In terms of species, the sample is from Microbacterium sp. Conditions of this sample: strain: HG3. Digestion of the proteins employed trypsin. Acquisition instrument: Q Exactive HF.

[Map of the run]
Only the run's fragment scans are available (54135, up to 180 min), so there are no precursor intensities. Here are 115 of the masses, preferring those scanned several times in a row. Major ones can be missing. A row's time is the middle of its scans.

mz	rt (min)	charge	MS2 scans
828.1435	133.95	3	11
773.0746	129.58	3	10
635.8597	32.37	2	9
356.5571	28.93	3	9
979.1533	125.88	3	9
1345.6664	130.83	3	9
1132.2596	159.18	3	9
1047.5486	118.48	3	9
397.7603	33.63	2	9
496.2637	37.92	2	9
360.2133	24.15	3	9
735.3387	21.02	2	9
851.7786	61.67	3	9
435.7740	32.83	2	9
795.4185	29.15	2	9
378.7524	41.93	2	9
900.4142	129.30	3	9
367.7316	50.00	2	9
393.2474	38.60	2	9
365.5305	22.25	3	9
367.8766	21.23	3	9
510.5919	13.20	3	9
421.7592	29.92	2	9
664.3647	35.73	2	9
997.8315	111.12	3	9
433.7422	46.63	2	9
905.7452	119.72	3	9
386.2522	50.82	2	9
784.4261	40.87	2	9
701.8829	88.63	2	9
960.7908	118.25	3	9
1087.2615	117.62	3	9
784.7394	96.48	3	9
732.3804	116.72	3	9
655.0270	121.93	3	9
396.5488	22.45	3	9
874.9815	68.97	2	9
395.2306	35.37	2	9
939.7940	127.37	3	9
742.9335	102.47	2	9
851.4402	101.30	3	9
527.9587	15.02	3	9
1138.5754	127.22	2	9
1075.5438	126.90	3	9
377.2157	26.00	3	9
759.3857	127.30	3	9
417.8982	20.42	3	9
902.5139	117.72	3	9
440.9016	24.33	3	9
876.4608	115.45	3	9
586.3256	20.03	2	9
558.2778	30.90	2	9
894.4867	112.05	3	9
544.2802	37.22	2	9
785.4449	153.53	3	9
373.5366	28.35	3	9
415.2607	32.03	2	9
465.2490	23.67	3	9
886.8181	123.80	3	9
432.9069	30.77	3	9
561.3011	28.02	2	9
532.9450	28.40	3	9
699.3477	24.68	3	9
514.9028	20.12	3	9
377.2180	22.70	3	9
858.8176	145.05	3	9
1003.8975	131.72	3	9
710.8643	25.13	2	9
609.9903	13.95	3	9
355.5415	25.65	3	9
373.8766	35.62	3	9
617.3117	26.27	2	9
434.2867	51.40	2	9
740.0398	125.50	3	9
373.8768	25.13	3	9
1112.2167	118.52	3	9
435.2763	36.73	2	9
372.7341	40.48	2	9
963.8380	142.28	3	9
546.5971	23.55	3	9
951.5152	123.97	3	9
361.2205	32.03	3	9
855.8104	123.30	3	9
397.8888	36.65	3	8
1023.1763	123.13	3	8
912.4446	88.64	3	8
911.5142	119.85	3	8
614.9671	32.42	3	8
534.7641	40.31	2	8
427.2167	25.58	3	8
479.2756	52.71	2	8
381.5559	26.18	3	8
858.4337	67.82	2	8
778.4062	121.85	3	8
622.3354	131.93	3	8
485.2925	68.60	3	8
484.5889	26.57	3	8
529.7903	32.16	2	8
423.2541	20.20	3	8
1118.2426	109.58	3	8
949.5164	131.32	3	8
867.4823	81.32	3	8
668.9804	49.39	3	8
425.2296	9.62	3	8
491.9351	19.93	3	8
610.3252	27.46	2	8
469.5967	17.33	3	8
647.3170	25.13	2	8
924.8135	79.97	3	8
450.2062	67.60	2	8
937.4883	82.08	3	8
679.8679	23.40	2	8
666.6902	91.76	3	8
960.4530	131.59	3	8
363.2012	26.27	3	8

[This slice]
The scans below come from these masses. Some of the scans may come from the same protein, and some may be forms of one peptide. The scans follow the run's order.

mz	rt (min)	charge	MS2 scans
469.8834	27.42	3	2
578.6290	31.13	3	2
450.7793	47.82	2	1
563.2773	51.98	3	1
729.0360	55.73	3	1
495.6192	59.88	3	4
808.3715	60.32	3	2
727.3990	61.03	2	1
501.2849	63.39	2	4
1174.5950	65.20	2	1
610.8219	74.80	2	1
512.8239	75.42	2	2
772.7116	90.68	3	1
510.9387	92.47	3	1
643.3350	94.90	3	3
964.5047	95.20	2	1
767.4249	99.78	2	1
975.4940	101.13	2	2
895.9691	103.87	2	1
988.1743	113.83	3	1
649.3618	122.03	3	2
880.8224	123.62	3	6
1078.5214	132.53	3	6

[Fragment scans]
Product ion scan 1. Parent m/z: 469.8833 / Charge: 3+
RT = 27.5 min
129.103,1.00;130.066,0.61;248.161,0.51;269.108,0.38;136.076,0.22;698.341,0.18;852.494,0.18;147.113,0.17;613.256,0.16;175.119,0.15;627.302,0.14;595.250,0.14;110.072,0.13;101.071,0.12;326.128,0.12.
Peptide call: MHGWTPATYDTK
Assignment confidence: confident
Source protein: L-glutamate gamma-semialdehyde dehydrogenase (F6W70_01720, A0AAD3ZYZ9, Microbacterium maritypicum)
Identified fragments:
129.103,1.00 "y1-H2O+";130.066,0.61 "unknown";248.161,0.51 "y2+";269.108,0.38 "b2+";136.076,0.22 "imm. Y";698.341,0.18 "y6+";852.494,0.18 "unknown";147.113,0.17 "y1+";613.256,0.16 "b5+";175.119,0.15 "unknown";627.302,0.14 "y5+";595.250,0.14 "b5-H2O+";110.072,0.13 "imm. H";101.071,0.12 "unknown";326.128,0.12 "b3+".

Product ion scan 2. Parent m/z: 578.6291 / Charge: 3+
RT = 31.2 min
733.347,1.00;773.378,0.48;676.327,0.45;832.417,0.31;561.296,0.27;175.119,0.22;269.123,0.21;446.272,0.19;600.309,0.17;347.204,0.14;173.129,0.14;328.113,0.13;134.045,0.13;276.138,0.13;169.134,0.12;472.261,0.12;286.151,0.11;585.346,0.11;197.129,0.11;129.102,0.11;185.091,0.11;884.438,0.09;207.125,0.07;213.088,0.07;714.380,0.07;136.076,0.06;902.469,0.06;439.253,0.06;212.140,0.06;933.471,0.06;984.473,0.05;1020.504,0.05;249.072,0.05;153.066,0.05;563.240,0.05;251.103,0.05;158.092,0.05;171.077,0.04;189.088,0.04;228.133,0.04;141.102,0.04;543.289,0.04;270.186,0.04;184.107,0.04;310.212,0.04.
Peptide call: M[Oxidation]KPVIESTVGIRGTDD
Assignment confidence: confident
Identified fragments:
733.347,1.00 "y7+";773.378,0.48 "unknown";676.327,0.45 "y6+";832.417,0.31 "y8+";561.296,0.27 "unknown";175.119,0.22 "unknown";269.123,0.21 "unknown";446.272,0.19 "unknown";600.309,0.17 "unknown";347.204,0.14 "unknown";173.129,0.14 "unknown";328.113,0.13 "unknown";134.045,0.13 "y1+";276.138,0.13 "b2+";169.134,0.12 "internal-PV-CO";472.261,0.12 "b4+";286.151,0.11 "unknown";585.346,0.11 "b5+";197.129,0.11 "internal-PV";129.102,0.11 "unknown";185.091,0.11 "unknown";884.438,0.09 "unknown";207.125,0.07 "unknown";213.088,0.07 "unknown";714.380,0.07 "b6+";136.076,0.06 "unknown";902.469,0.06 "b8+";439.253,0.06 "internal-PVIE";212.140,0.06 "b2-CH4SO+";933.471,0.06 "y9+";984.473,0.05 "unknown";1020.504,0.05 "y10+";249.072,0.05 "y2+";153.066,0.05 "unknown";563.240,0.05 "y5+";251.103,0.05 "unknown";158.092,0.05 "unknown";171.077,0.04 "internal-ST-H2O";189.088,0.04 "internal-ST";228.133,0.04 "unknown";141.102,0.04 "unknown";543.289,0.04 "unknown";270.186,0.04 "unknown";184.107,0.04 "unknown";310.212,0.04 "internal-PVI".

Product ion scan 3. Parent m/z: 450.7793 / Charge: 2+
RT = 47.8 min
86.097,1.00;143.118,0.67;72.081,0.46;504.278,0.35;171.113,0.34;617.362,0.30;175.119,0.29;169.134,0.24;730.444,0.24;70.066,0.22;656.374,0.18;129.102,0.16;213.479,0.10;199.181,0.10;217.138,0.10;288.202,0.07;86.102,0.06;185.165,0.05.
Peptide call: AVLISELR
Assignment confidence: confident
Source protein: ABC transporter permease (NS220_08015, A0A147EXJ8, Microbacterium testaceum)
Identified fragments:
86.097,1.00 "imm. L/I";143.118,0.67 "a2+";72.081,0.46 "imm. V";504.278,0.35 "y4+";171.113,0.34 "b2+";617.362,0.30 "y5+";175.119,0.29 "y1+";169.134,0.24 "unknown";730.444,0.24 "y6+";70.066,0.22 "unknown";656.374,0.18 "unknown";129.102,0.16 "unknown";213.479,0.10 "unknown";199.181,0.10 "unknown";217.138,0.10 "unknown";288.202,0.07 "y2+";86.102,0.06 "unknown";185.165,0.05 "unknown".

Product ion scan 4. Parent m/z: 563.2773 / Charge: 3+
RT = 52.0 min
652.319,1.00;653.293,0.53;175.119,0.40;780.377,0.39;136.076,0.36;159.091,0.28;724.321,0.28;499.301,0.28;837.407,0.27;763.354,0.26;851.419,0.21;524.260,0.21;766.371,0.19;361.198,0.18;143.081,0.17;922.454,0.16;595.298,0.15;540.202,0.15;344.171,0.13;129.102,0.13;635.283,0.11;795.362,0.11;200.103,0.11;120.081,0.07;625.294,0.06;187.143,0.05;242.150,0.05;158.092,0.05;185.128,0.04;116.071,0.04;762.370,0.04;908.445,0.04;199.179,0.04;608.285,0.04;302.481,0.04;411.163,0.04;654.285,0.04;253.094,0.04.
Peptide call: GTHDELIAAQGAYWR
Assignment confidence: confident
Source protein: ABC transporter ATP-binding protein/permease (NMQ05_16250, A0ACD4B4T5, Microbacterium maritypicum)
Identified fragments:
652.319,1.00 "y5+";653.293,0.53 "b6+";175.119,0.40 "y1+";780.377,0.39 "y6+";136.076,0.36 "imm. Y";159.091,0.28 "imm. W";724.321,0.28 "unknown";499.301,0.28 "unknown";837.407,0.27 "b8+";763.354,0.26 "y6-NH3+";851.419,0.21 "y7+";524.260,0.21 "y3+";766.371,0.19 "b7+";361.198,0.18 "y2+";143.081,0.17 "internal-AA";922.454,0.16 "y8+";595.298,0.15 "y4+";540.202,0.15 "b5+";344.171,0.13 "y2-NH3+";129.102,0.13 "unknown";635.283,0.11 "b6-H2O+";795.362,0.11 "unknown";200.103,0.11 "internal-AQ";120.081,0.07 "unknown";625.294,0.06 "a6+";187.143,0.05 "unknown";242.150,0.05 "unknown";158.092,0.05 "y1-NH3+";185.128,0.04 "internal-IA";116.071,0.04 "unknown";762.370,0.04 "unknown";908.445,0.04 "b9+";199.179,0.04 "unknown";608.285,0.04 "unknown";302.481,0.04 "unknown";411.163,0.04 "b4+";654.285,0.04 "unknown";253.094,0.04 "internal-HD".

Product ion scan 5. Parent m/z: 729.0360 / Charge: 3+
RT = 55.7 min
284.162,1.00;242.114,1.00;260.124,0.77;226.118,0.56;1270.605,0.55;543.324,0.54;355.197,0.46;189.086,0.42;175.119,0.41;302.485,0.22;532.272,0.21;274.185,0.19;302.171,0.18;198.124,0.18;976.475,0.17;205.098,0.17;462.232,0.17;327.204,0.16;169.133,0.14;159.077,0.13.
Peptide call: TSLLGFAPQPSAHTTVDASER
Assignment confidence: probable
Identified fragments:
284.162,1.00 "b3-H2O+";242.114,1.00 "unknown";260.124,0.77 "unknown";226.118,0.56 "unknown";1270.605,0.55 "y12+";543.324,0.54 "unknown";355.197,0.46 "unknown";189.086,0.42 "b2+";175.119,0.41 "y1+";302.485,0.22 "unknown";532.272,0.21 "unknown";274.185,0.19 "unknown";302.171,0.18 "b3+";198.124,0.18 "unknown";976.475,0.17 "unknown";205.098,0.17 "unknown";462.232,0.17 "y4+";327.204,0.16 "unknown";169.133,0.14 "unknown";159.077,0.13 "unknown".

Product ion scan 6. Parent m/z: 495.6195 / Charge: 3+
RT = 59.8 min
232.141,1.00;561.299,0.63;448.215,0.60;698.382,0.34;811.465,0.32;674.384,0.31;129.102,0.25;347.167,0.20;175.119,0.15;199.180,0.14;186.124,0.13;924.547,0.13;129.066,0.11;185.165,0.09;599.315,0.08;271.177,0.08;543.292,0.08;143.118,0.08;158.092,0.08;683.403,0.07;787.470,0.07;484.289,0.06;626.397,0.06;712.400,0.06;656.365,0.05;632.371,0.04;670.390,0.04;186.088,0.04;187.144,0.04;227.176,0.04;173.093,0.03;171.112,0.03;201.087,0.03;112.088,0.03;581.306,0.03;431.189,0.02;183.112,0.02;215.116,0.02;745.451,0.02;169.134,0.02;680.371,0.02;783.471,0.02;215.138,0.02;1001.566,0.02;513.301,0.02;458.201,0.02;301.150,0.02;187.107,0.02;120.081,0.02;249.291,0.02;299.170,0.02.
Peptide call: GAGLGKDVLLLTDGR
Assignment confidence: confident
Source protein: Dihydroxy-acid dehydratase (ilvD, A0AAD3X7C0, Microbacterium maritypicum)
Identified fragments:
232.141,1.00 "y2+";561.299,0.63 "y5+";448.215,0.60 "y4+";698.382,0.34 "b8+";811.465,0.32 "b9+";674.384,0.31 "y6+";129.102,0.25 "unknown";347.167,0.20 "y3+";175.119,0.15 "y1+";199.180,0.14 "internal-LL-CO";186.124,0.13 "internal-GK";924.547,0.13 "b10+";129.066,0.11 "b2+";185.165,0.09 "unknown";599.315,0.08 "b7+";271.177,0.08 "a4+";543.292,0.08 "y5-H2O+";143.118,0.08 "internal-GL-CO";158.092,0.08 "a3+";683.403,0.07 "unknown";787.470,0.07 "y7+";484.289,0.06 "b6+";626.397,0.06 "unknown";712.400,0.06 "unknown";656.365,0.05 "unknown";632.371,0.04 "unknown";670.390,0.04 "y13-NH3++";186.088,0.04 "b3+";187.144,0.04 "internal-LT-CO";227.176,0.04 "internal-LL";173.093,0.03 "unknown";171.112,0.03 "internal-GL";201.087,0.03 "unknown";112.088,0.03 "imm. R-NH3";581.306,0.03 "b7-H2O+";431.189,0.02 "y4-NH3+";183.112,0.02 "unknown";215.116,0.02 "y2-NH3+";745.451,0.02 "unknown";169.134,0.02 "unknown";680.371,0.02 "b8-H2O+";783.471,0.02 "a9+";215.138,0.02 "internal-LT";1001.566,0.02 "y9+";513.301,0.02 "unknown";458.201,0.02 "unknown";301.150,0.02 "internal-GKD";187.107,0.02 "unknown";120.081,0.02 "unknown";249.291,0.02 "unknown";299.170,0.02 "b4+".

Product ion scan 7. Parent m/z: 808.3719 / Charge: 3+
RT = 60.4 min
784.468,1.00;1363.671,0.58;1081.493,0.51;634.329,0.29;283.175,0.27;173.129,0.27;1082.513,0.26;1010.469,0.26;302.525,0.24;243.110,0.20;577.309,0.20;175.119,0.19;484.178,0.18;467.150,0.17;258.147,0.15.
Peptide call: QNSGDWDSVAPGKADNFGPSFAR
Assignment confidence: probable
Source protein: ABC transporter ATP-binding protein/permease (NMQ05_16250, A0ACD4B4T5, Microbacterium maritypicum)
Identified fragments:
784.468,1.00 "unknown";1363.671,0.58 "y13+";1081.493,0.51 "y10+";634.329,0.29 "y6+";283.175,0.27 "internal-PGK";173.129,0.27 "unknown";1082.513,0.26 "unknown";1010.469,0.26 "y9+";302.525,0.24 "unknown";243.110,0.20 "b2+";577.309,0.20 "y5+";175.119,0.19 "y1+";484.178,0.18 "b5-H2O+";467.150,0.17 "unknown";258.147,0.15 "unknown".

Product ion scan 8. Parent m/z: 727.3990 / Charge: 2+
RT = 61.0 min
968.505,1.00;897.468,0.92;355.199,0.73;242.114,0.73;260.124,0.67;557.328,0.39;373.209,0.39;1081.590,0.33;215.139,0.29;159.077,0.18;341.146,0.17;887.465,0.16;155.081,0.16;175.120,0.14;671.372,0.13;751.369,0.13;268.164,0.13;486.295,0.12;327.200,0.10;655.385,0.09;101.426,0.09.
Peptide call: SATLIAPENPLEAK
Assignment confidence: confident
Identified fragments:
968.505,1.00 "y9+";897.468,0.92 "b9+";355.199,0.73 "b4-H2O+";242.114,0.73 "b3-H2O+";260.124,0.67 "b3+";557.328,0.39 "b6+";373.209,0.39 "b4+";1081.590,0.33 "y10+";215.139,0.29 "internal-TL";159.077,0.18 "b2+";341.146,0.17 "internal-PEN";887.465,0.16 "unknown";155.081,0.16 "unknown";175.120,0.14 "unknown";671.372,0.13 "y6+";751.369,0.13 "unknown";268.164,0.13 "unknown";486.295,0.12 "b5+";327.200,0.10 "unknown";655.385,0.09 "unknown";101.426,0.09 "unknown".

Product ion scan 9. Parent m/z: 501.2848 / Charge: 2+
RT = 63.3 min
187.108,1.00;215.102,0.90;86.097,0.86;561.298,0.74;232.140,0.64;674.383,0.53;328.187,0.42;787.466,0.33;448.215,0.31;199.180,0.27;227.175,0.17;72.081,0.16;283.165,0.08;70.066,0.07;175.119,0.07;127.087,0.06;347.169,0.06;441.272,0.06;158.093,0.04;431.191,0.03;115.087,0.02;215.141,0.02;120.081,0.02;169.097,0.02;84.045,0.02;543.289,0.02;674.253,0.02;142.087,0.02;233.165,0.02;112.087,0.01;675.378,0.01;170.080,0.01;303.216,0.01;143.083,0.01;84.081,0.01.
Relative to scan 6, the neutral mass is about 483.28 Da lighter. Recurring here: that scan's y1+, y2+, y3+, y4+, y5+, y6+ and y7+. Shifted by that mass: that scan's b8+ to 215.102 (b2+ here), b9+ to 328.187 (b3+ here), b10+ to 441.272 (b4+ here).
Peptide call: DVLLLTDGR
Assignment confidence: confident
Source protein: Dihydroxy-acid dehydratase (ilvD, A0AAD3X7C0, Microbacterium maritypicum)
Identified fragments:
187.108,1.00 "a2+";215.102,0.90 "b2+";86.097,0.86 "imm. L/I";561.298,0.74 "y5+";232.140,0.64 "y2+";674.383,0.53 "y6+";328.187,0.42 "b3+";787.466,0.33 "y7+";448.215,0.31 "y4+";199.180,0.27 "internal-LL-CO";227.175,0.17 "internal-LL";72.081,0.16 "imm. V";283.165,0.08 "unknown";70.066,0.07 "unknown";175.119,0.07 "y1+";127.087,0.06 "unknown";347.169,0.06 "y3+";441.272,0.06 "b4+";158.093,0.04 "y1-NH3+";431.191,0.03 "y4-NH3+";115.087,0.02 "unknown";215.141,0.02 "internal-LT";120.081,0.02 "unknown";169.097,0.02 "unknown";84.045,0.02 "unknown";543.289,0.02 "y5-H2O+";674.253,0.02 "unknown";142.087,0.02 "unknown";233.165,0.02 "unknown";112.087,0.01 "imm. R-NH3";675.378,0.01 "unknown";170.080,0.01 "unknown";303.216,0.01 "unknown";143.083,0.01 "unknown";84.081,0.01 "unknown".

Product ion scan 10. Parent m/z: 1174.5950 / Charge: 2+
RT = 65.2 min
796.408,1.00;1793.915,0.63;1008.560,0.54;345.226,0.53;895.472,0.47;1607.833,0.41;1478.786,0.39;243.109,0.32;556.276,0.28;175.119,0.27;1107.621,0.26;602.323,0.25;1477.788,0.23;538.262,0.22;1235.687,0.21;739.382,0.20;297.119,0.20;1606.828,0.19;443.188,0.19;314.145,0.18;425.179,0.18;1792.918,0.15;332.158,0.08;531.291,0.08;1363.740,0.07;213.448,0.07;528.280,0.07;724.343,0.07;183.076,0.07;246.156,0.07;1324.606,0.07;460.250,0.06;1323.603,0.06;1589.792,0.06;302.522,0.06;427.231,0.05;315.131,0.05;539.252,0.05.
Peptide call: EANQLWENQQVLVGHAADVAR
Assignment confidence: confident
Identified fragments:
796.408,1.00 "y8+";1793.915,0.63 "unknown";1008.560,0.54 "y10+";345.226,0.53 "y3+";895.472,0.47 "y9+";1607.833,0.41 "unknown";1478.786,0.39 "y14+ M+1";243.109,0.32 "internal-NQ";556.276,0.28 "b5+";175.119,0.27 "y1+";1107.621,0.26 "y11+";602.323,0.25 "y6+";1477.788,0.23 "y14+";538.262,0.22 "b5-H2O+";1235.687,0.21 "y12+";739.382,0.20 "y7+";297.119,0.20 "b3-H2O+";1606.828,0.19 "y15+";443.188,0.19 "b4+";314.145,0.18 "internal-ANQ";425.179,0.18 "b4-H2O+";1792.918,0.15 "y16+";332.158,0.08 "unknown";531.291,0.08 "y5+";1363.740,0.07 "y13+";213.448,0.07 "unknown";528.280,0.07 "a5+";724.343,0.07 "b6-H2O+";183.076,0.07 "b2-H2O+";246.156,0.07 "y2+";1324.606,0.07 "b11-NH3+ M+1";460.250,0.06 "y4+";1323.603,0.06 "b11-NH3+";1589.792,0.06 "y15-NH3+";302.522,0.06 "unknown";427.231,0.05 "internal-ANQL";315.131,0.05 "b3+";539.252,0.05 "b5-NH3+".

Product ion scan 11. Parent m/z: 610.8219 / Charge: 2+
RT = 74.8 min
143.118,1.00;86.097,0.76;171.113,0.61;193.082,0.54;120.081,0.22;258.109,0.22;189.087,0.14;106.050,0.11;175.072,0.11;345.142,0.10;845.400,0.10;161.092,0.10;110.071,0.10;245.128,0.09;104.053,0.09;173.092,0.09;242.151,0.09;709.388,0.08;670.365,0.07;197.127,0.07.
Peptide call: GIATGDLVLSTSS
Assignment confidence: probable
Identified fragments:
143.118,1.00 "a2+";86.097,0.76 "imm. L/I";171.113,0.61 "b2+";193.082,0.54 "y2+";120.081,0.22 "unknown";258.109,0.22 "unknown";189.087,0.14 "internal-ST";106.050,0.11 "y1+";175.072,0.11 "y2-H2O+";345.142,0.10 "internal-ATGD";845.400,0.10 "unknown";161.092,0.10 "internal-ST-CO";110.071,0.10 "unknown";245.128,0.09 "unknown";104.053,0.09 "unknown";173.092,0.09 "internal-AT";242.151,0.09 "b3+";709.388,0.08 "b8-H2O+";670.365,0.07 "unknown";197.127,0.07 "unknown".

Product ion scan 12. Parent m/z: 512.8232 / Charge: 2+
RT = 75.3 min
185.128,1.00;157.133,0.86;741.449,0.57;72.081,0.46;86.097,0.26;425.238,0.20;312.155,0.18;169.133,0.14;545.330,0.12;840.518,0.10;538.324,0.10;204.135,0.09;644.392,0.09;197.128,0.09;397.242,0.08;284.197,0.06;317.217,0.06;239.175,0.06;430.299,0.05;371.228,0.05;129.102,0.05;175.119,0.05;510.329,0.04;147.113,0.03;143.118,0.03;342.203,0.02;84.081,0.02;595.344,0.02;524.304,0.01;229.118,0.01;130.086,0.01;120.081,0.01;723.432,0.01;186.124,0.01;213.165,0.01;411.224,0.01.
Peptide call: AIVPVDLLGK
Assignment confidence: confident
Identified fragments:
185.128,1.00 "b2+";157.133,0.86 "a2+";741.449,0.57 "y7+";72.081,0.46 "imm. V";86.097,0.26 "imm. L/I";425.238,0.20 "internal-PVDL";312.155,0.18 "internal-PVD";169.133,0.14 "internal-VP-CO";545.330,0.12 "y5+";840.518,0.10 "y8+";538.324,0.10 "internal-PVDLL";204.135,0.09 "y2+";644.392,0.09 "y6+";197.128,0.09 "internal-VP";397.242,0.08 "unknown";284.197,0.06 "b3+";317.217,0.06 "y3+";239.175,0.06 "unknown";430.299,0.05 "y4+";371.228,0.05 "y7++";129.102,0.05 "y1-H2O+";175.119,0.05 "unknown";510.329,0.04 "unknown";147.113,0.03 "y1+";143.118,0.03 "unknown";342.203,0.02 "internal-DLL";84.081,0.02 "imm. K-NH3";595.344,0.02 "b6+";524.304,0.01 "unknown";229.118,0.01 "internal-DL";130.086,0.01 "y1-NH3+";120.081,0.01 "unknown";723.432,0.01 "y7-H2O+";186.124,0.01 "y2-H2O+";213.165,0.01 "unknown";411.224,0.01 "internal-VPVD".

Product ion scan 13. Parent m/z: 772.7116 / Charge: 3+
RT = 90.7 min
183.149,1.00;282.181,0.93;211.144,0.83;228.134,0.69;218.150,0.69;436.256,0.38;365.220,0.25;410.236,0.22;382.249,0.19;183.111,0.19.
Peptide call: GASDIQTTVPFFDHM[Oxidation]LTAFAK via the M+3 peak
Assignment confidence: unlikely
Competing matches: GASDIQ[Deamidated]TTVPFFDHM[Oxidation]LTAFAK via the M+2 peak [unlikely]
Source protein: Imidazoleglycerol-phosphate dehydratase (hisB, A0A147F3L5, Microbacterium testaceum), if the peptide is right
Identified fragments, taking the likeliest candidate:
183.149,1.00 "unknown";282.181,0.93 "unknown";211.144,0.83 "unknown";228.134,0.69 "unknown";218.150,0.69 "y2+";436.256,0.38 "y4+";365.220,0.25 "y3+";410.236,0.22 "unknown";382.249,0.19 "unknown";183.111,0.19 "y3++".

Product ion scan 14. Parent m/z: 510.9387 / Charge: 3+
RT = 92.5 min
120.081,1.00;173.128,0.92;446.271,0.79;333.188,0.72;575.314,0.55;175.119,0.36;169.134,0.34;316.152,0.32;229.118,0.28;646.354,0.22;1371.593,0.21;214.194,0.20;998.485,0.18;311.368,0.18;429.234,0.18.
Peptide call: SLDLLVDEAELASR
Assignment confidence: confident
Source protein: Dihydroxy-acid dehydratase (ilvD, A0AAD3X7C0, Microbacterium maritypicum)
Identified fragments:
120.081,1.00 "unknown";173.128,0.92 "a2+";446.271,0.79 "y4+";333.188,0.72 "y3+";575.314,0.55 "y5+";175.119,0.36 "y1+";169.134,0.34 "unknown";316.152,0.32 "b3+";229.118,0.28 "internal-LD";646.354,0.22 "y6+";1371.593,0.21 "unknown";214.194,0.20 "unknown";998.485,0.18 "unknown";311.368,0.18 "unknown";429.234,0.18 "b4+".

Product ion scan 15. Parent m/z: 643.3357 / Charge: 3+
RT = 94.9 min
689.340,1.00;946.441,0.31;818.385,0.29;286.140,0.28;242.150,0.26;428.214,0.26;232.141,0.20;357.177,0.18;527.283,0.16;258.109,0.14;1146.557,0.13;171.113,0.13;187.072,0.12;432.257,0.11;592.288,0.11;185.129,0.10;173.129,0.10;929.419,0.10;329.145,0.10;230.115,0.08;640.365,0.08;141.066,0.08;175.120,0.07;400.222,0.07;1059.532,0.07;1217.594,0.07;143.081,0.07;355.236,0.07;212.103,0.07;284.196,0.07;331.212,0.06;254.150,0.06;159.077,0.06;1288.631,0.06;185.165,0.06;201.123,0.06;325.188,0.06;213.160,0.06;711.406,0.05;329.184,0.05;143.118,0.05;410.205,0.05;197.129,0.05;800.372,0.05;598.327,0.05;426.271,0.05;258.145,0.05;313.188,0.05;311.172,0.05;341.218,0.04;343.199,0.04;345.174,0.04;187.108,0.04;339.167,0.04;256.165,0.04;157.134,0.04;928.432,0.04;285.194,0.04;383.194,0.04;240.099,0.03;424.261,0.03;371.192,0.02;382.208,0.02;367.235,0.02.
Peptide call: ADVAAVIAASLQEPC[Carbamidomethyl]TVGR
Assignment confidence: confident
Identified fragments:
689.340,1.00 "y6+";946.441,0.31 "y8+";818.385,0.29 "y7+";286.140,0.28 "b3+";242.150,0.26 "internal-LQ";428.214,0.26 "b5+";232.141,0.20 "y2+";357.177,0.18 "b4+";527.283,0.16 "b6+";258.109,0.14 "internal-QE";1146.557,0.13 "y10+";171.113,0.13 "internal-VA";187.072,0.12 "b2+";432.257,0.11 "y4+";592.288,0.11 "y5+";185.129,0.10 "internal-IA";173.129,0.10 "internal-SL-CO";929.419,0.10 "y8-NH3+";329.145,0.10 "unknown";230.115,0.08 "internal-AAS";640.365,0.08 "b7+";141.066,0.08 "unknown";175.120,0.07 "y1+";400.222,0.07 "a5+";1059.532,0.07 "y9+";1217.594,0.07 "y11+";143.081,0.07 "internal-AA";355.236,0.07 "internal-AAVI";212.103,0.07 "internal-AAS-H2O";284.196,0.07 "internal-AVI";331.212,0.06 "y3+";254.150,0.06 "unknown";159.077,0.06 "a2+";1288.631,0.06 "y12+";185.165,0.06 "internal-VI-CO";201.123,0.06 "internal-SL";325.188,0.06 "unknown";213.160,0.06 "internal-VI";711.406,0.05 "b8+";329.184,0.05 "a4+";143.118,0.05 "internal-VA-CO";410.205,0.05 "b5-H2O+";197.129,0.05 "unknown";800.372,0.05 "y7-H2O+";598.327,0.05 "unknown";426.271,0.05 "unknown";258.145,0.05 "a3+";313.188,0.05 "unknown";311.172,0.05 "unknown";341.218,0.04 "internal-VAAV";343.199,0.04 "internal-IAAS";345.174,0.04 "y6++";187.108,0.04 "unknown";339.167,0.04 "b4-H2O+";256.165,0.04 "internal-IAA";157.134,0.04 "internal-IA-CO";928.432,0.04 "y8-H2O+";285.194,0.04 "unknown";383.194,0.04 "unknown";240.099,0.03 "internal-QE-H2O";424.261,0.03 "unknown";371.192,0.02 "internal-LQE";382.208,0.02 "unknown";367.235,0.02 "unknown".

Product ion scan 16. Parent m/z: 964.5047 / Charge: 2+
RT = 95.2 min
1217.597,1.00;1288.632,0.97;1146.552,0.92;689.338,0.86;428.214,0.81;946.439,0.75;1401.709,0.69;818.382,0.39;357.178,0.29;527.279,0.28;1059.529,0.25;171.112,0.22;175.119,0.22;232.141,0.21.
The same neutral mass as scan 15, in a different charge state and at about the same time. Recurring here: that scan's y2+, y6+, y7+, y8+, y9+, y10+, y11+ and y12+.
Peptide call: ADVAAVIAASLQEPC[Carbamidomethyl]TVGR
Assignment confidence: probable
Identified fragments:
1217.597,1.00 "y11+";1288.632,0.97 "y12+";1146.552,0.92 "y10+";689.338,0.86 "y6+";428.214,0.81 "b5+";946.439,0.75 "y8+";1401.709,0.69 "y13+";818.382,0.39 "y7+";357.178,0.29 "b4+";527.279,0.28 "b6+";1059.529,0.25 "y9+";171.112,0.22 "internal-VA";175.119,0.22 "y1+";232.141,0.21 "y2+".

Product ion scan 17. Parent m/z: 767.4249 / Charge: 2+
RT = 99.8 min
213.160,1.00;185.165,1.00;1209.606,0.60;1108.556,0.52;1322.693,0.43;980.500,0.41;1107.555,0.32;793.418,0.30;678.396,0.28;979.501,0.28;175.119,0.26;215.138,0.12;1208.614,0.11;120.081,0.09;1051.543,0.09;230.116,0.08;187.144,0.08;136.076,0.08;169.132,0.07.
Peptide call: VILTGAWDTAALFR
Assignment confidence: confident
Source protein: L-glutamate gamma-semialdehyde dehydrogenase (F6W70_01720, A0AAD3ZYZ9, Microbacterium maritypicum)
Identified fragments:
213.160,1.00 "b2+";185.165,1.00 "a2+";1209.606,0.60 "unknown";1108.556,0.52 "unknown";1322.693,0.43 "unknown";980.500,0.41 "unknown";1107.555,0.32 "y10+";793.418,0.30 "y7+";678.396,0.28 "y6+";979.501,0.28 "y8+";175.119,0.26 "y1+";215.138,0.12 "internal-LT";1208.614,0.11 "y11+";120.081,0.09 "imm. F";1051.543,0.09 "unknown";230.116,0.08 "internal-TGA";187.144,0.08 "internal-LT-CO";136.076,0.08 "unknown";169.132,0.07 "unknown".

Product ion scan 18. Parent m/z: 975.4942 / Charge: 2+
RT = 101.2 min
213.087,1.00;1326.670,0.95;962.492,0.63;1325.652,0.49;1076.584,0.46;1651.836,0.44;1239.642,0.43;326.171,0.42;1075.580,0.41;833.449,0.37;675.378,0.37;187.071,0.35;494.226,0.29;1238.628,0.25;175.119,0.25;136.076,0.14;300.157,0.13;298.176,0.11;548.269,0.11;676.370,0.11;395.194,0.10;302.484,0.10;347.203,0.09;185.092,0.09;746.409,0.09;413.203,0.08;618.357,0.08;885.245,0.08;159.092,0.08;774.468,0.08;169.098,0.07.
Peptide call: EGLPDISYIESAGASLATR
Assignment confidence: confident
Identified fragments:
213.087,1.00 "internal-PD";1326.670,0.95 "unknown";962.492,0.63 "y10+";1325.652,0.49 "y13+";1076.584,0.46 "y11+ M+1";1651.836,0.44 "unknown";1239.642,0.43 "unknown";326.171,0.42 "internal-LPD";1075.580,0.41 "y11+";833.449,0.37 "y9+";675.378,0.37 "y7+";187.071,0.35 "b2+";494.226,0.29 "b5-H2O+";1238.628,0.25 "y12+";175.119,0.25 "y1+";136.076,0.14 "imm. Y";300.157,0.13 "b3+";298.176,0.11 "unknown";548.269,0.11 "unknown";676.370,0.11 "unknown";395.194,0.10 "unknown";302.484,0.10 "unknown";347.203,0.09 "y3+";185.092,0.09 "internal-PD-CO";746.409,0.09 "y8+";413.203,0.08 "internal-PDIS";618.357,0.08 "y6+";885.245,0.08 "unknown";159.092,0.08 "unknown";774.468,0.08 "unknown";169.098,0.07 "unknown".

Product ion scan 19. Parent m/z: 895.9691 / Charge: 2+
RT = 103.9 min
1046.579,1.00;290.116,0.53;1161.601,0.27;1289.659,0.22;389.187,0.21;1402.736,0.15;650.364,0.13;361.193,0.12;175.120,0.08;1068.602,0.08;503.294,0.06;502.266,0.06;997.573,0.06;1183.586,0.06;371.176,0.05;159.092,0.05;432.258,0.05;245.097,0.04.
Peptide call: TGMVLQDPWLFAGSIR
Assignment confidence: confident
Source protein: ABC transporter ATP-binding protein/permease (NMQ05_16250, A0ACD4B4T5, Microbacterium maritypicum)
Identified fragments:
1046.579,1.00 "y9+";290.116,0.53 "b3+";1161.601,0.27 "y10+";1289.659,0.22 "y11+";389.187,0.21 "b4+";1402.736,0.15 "y12+";650.364,0.13 "y6+";361.193,0.12 "a4+";175.120,0.08 "y1+";1068.602,0.08 "unknown";503.294,0.06 "y5+";502.266,0.06 "b5+";997.573,0.06 "unknown";1183.586,0.06 "unknown";371.176,0.05 "b4-H2O+";159.092,0.05 "imm. W";432.258,0.05 "y4+";245.097,0.04 "unknown".

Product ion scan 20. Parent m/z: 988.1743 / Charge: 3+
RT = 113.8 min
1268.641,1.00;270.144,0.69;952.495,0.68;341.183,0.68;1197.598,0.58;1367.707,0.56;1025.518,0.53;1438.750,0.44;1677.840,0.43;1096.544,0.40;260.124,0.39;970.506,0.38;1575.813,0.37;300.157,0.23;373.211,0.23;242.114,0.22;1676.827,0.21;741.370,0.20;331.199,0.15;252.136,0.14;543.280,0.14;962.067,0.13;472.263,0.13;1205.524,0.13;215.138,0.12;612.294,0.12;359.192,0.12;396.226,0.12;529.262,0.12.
Peptide call: unidentified
Several fragments fit a peptide of similar m/z: VSTALDAALTDAGVTHAVATAGNLFNASFR (3+), giving b4+ 359.192, y6+ 741.370, y9+ 1025.518, y11+ 1197.598, y12+ 1268.641, y13+ 1367.707, y14+ 1438.750, y15+ 1575.813

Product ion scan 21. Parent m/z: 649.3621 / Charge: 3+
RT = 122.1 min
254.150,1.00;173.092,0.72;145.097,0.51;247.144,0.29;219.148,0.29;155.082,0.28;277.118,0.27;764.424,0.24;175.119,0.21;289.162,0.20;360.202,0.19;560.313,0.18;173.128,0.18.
Peptide call: ATVFELDLDRILSLAGGR
Assignment confidence: probable
Source protein: Phenylalanine--tRNA ligase beta subunit (pheT, A0AAJ5VDG8, Microbacterium maritypicum)
Identified fragments:
254.150,1.00 "b3-H2O+";173.092,0.72 "b2+";145.097,0.51 "a2+";247.144,0.29 "internal-VF";219.148,0.29 "internal-VF-CO";155.082,0.28 "b2-H2O+";277.118,0.27 "internal-FE";764.424,0.24 "y14++";175.119,0.21 "y1+";289.162,0.20 "y3+";360.202,0.19 "y4+";560.313,0.18 "y6+";173.128,0.18 "unknown".

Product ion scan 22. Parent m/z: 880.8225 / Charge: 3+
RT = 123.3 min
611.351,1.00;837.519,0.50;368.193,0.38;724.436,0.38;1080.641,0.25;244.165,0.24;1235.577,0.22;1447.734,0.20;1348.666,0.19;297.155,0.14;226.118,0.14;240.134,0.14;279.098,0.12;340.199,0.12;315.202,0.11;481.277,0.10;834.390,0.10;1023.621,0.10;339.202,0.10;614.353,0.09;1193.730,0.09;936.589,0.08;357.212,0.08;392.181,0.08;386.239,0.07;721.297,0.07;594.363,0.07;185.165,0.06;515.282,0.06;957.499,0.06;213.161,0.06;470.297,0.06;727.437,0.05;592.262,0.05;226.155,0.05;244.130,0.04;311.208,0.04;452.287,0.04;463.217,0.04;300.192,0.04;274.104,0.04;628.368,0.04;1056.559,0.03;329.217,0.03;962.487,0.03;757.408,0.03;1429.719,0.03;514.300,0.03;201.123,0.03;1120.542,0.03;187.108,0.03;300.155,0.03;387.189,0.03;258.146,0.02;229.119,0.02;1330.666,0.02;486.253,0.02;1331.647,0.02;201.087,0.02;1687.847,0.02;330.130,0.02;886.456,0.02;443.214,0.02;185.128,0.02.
Peptide call: YDIAEELKSADLVIGSVLIPGAAAPK
Assignment confidence: confident
Identified fragments:
611.351,1.00 "y7+";837.519,0.50 "y9+";368.193,0.38 "internal-PGAAA";724.436,0.38 "y8+";1080.641,0.25 "y12+";244.165,0.24 "y2+";1235.577,0.22 "b11+";1447.734,0.20 "b13+";1348.666,0.19 "b12+";297.155,0.14 "internal-PGAA";226.118,0.14 "internal-PGA";240.134,0.14 "internal-AAP";279.098,0.12 "b2+";340.199,0.12 "unknown";315.202,0.11 "y3+";481.277,0.10 "unknown";834.390,0.10 "b7+";1023.621,0.10 "y11+";339.202,0.10 "internal-IPGA";614.353,0.09 "unknown";1193.730,0.09 "y13+";936.589,0.08 "y10+";357.212,0.08 "internal-VIGS";392.181,0.08 "b3+";386.239,0.07 "y4+";721.297,0.07 "b6+";594.363,0.07 "unknown";185.165,0.06 "internal-LV-CO";515.282,0.06 "unknown";957.499,0.06 "unknown";213.161,0.06 "internal-LV";470.297,0.06 "unknown";727.437,0.05 "unknown";592.262,0.05 "b5+";226.155,0.05 "y2-H2O+";244.130,0.04 "internal-GSV";311.208,0.04 "internal-LKS-H2O";452.287,0.04 "unknown";463.217,0.04 "b4+";300.192,0.04 "internal-SVL";274.104,0.04 "internal-SAD";628.368,0.04 "unknown";1056.559,0.03 "unknown";329.217,0.03 "internal-LKS";962.487,0.03 "b8+";757.408,0.03 "unknown";1429.719,0.03 "b13-H2O+";514.300,0.03 "y6+";201.123,0.03 "internal-DI-CO";1120.542,0.03 "b10+";187.108,0.03 "internal-SV";300.155,0.03 "internal-DIA";387.189,0.03 "internal-SADL";258.146,0.02 "internal-IGS";229.119,0.02 "internal-DI";1330.666,0.02 "b12-H2O+";486.253,0.02 "unknown";1331.647,0.02 "b12-NH3+";201.087,0.02 "internal-AE";1687.847,0.02 "b16-NH3+";330.130,0.02 "internal-AEE";886.456,0.02 "unknown";443.214,0.02 "internal-IAEE";185.128,0.02 "internal-IA".

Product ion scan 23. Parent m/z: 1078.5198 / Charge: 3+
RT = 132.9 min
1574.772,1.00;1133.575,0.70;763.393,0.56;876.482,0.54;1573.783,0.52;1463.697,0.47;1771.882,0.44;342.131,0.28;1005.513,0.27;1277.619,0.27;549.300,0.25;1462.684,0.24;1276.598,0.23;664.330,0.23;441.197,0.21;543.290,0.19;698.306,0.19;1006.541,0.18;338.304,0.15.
Peptide call: GSDGEDVFLKDIWPTPDEVQEIVDSSISR
Assignment confidence: probable
Identified fragments:
1574.772,1.00 "unknown";1133.575,0.70 "y10+";763.393,0.56 "y7+";876.482,0.54 "y8+";1573.783,0.52 "y14+";1463.697,0.47 "unknown";1771.882,0.44 "y16+";342.131,0.28 "internal-PDE";1005.513,0.27 "y9+";1277.619,0.27 "unknown";549.300,0.25 "y5+";1462.684,0.24 "b13+";1276.598,0.23 "b12+";664.330,0.23 "y6+";441.197,0.21 "internal-PDEV";543.290,0.19 "internal-KDIW";698.306,0.19 "unknown";1006.541,0.18 "unknown";338.304,0.15 "unknown".

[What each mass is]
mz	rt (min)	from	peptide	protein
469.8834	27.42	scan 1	MHGWTPATYDTK	L-glutamate gamma-semialdehyde dehydrogenase (A0AAD3ZYZ9)
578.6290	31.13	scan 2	M[Oxidation]KPVIESTVGIRGTDD	-
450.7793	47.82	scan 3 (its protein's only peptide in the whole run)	AVLISELR	ABC transporter permease (A0A147EXJ8) (rests on one peptide)
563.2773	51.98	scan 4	GTHDELIAAQGAYWR	ABC transporter ATP-binding protein/permease (A0ACD4B4T5)
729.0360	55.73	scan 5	TSLLGFAPQPSAHTTVDASER	-
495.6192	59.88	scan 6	GAGLGKDVLLLTDGR	ilvD
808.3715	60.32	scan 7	QNSGDWDSVAPGKADNFGPSFAR	ABC transporter ATP-binding protein/permease (A0ACD4B4T5)
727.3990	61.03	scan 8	SATLIAPENPLEAK	-
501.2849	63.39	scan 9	DVLLLTDGR	ilvD
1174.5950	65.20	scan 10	EANQLWENQQVLVGHAADVAR	-
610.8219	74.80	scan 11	GIATGDLVLSTSS	-
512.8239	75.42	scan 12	AIVPVDLLGK	-
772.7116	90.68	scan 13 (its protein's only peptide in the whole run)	GASDIQTTVPFFDHM[Oxidation]LTAFAK via the M+3 peak (only a guess)	hisB, if the peptide is right (rests on one peptide)
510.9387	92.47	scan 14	SLDLLVDEAELASR	ilvD
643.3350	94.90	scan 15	ADVAAVIAASLQEPC[Carbamidomethyl]TVGR	-
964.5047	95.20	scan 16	ADVAAVIAASLQEPC[Carbamidomethyl]TVGR	-
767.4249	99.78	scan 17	VILTGAWDTAALFR	L-glutamate gamma-semialdehyde dehydrogenase (A0AAD3ZYZ9)
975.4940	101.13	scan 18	EGLPDISYIESAGASLATR	-
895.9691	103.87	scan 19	TGMVLQDPWLFAGSIR	ABC transporter ATP-binding protein/permease (A0ACD4B4T5)
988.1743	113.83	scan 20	unlabelled	-
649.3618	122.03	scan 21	ATVFELDLDRILSLAGGR	pheT
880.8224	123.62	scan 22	YDIAEELKSADLVIGSVLIPGAAAPK	-
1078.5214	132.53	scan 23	GSDGEDVFLKDIWPTPDEVQEIVDSSISR	-

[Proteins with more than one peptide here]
- Scans 1 and 17: 2 peptides of L-glutamate gamma-semialdehyde dehydrogenase (F6W70_01720, A0AAD3ZYZ9, Microbacterium maritypicum). These scans cover residues 303-314 and 738-751 of its 1216 residues.
- Scans 4, 7 and 19: 3 peptides of ABC transporter ATP-binding protein/permease (NMQ05_16250, A0ACD4B4T5, Microbacterium maritypicum). These scans cover residues 43-65, 522-537 and 662-676 of its 753 residues.
- Scans 6, 9 and 14: 3 peptides of Dihydroxy-acid dehydratase (ilvD, A0AAD3X7C0, Microbacterium maritypicum). These scans cover residues 472-486 and 526-539 of its 572 residues.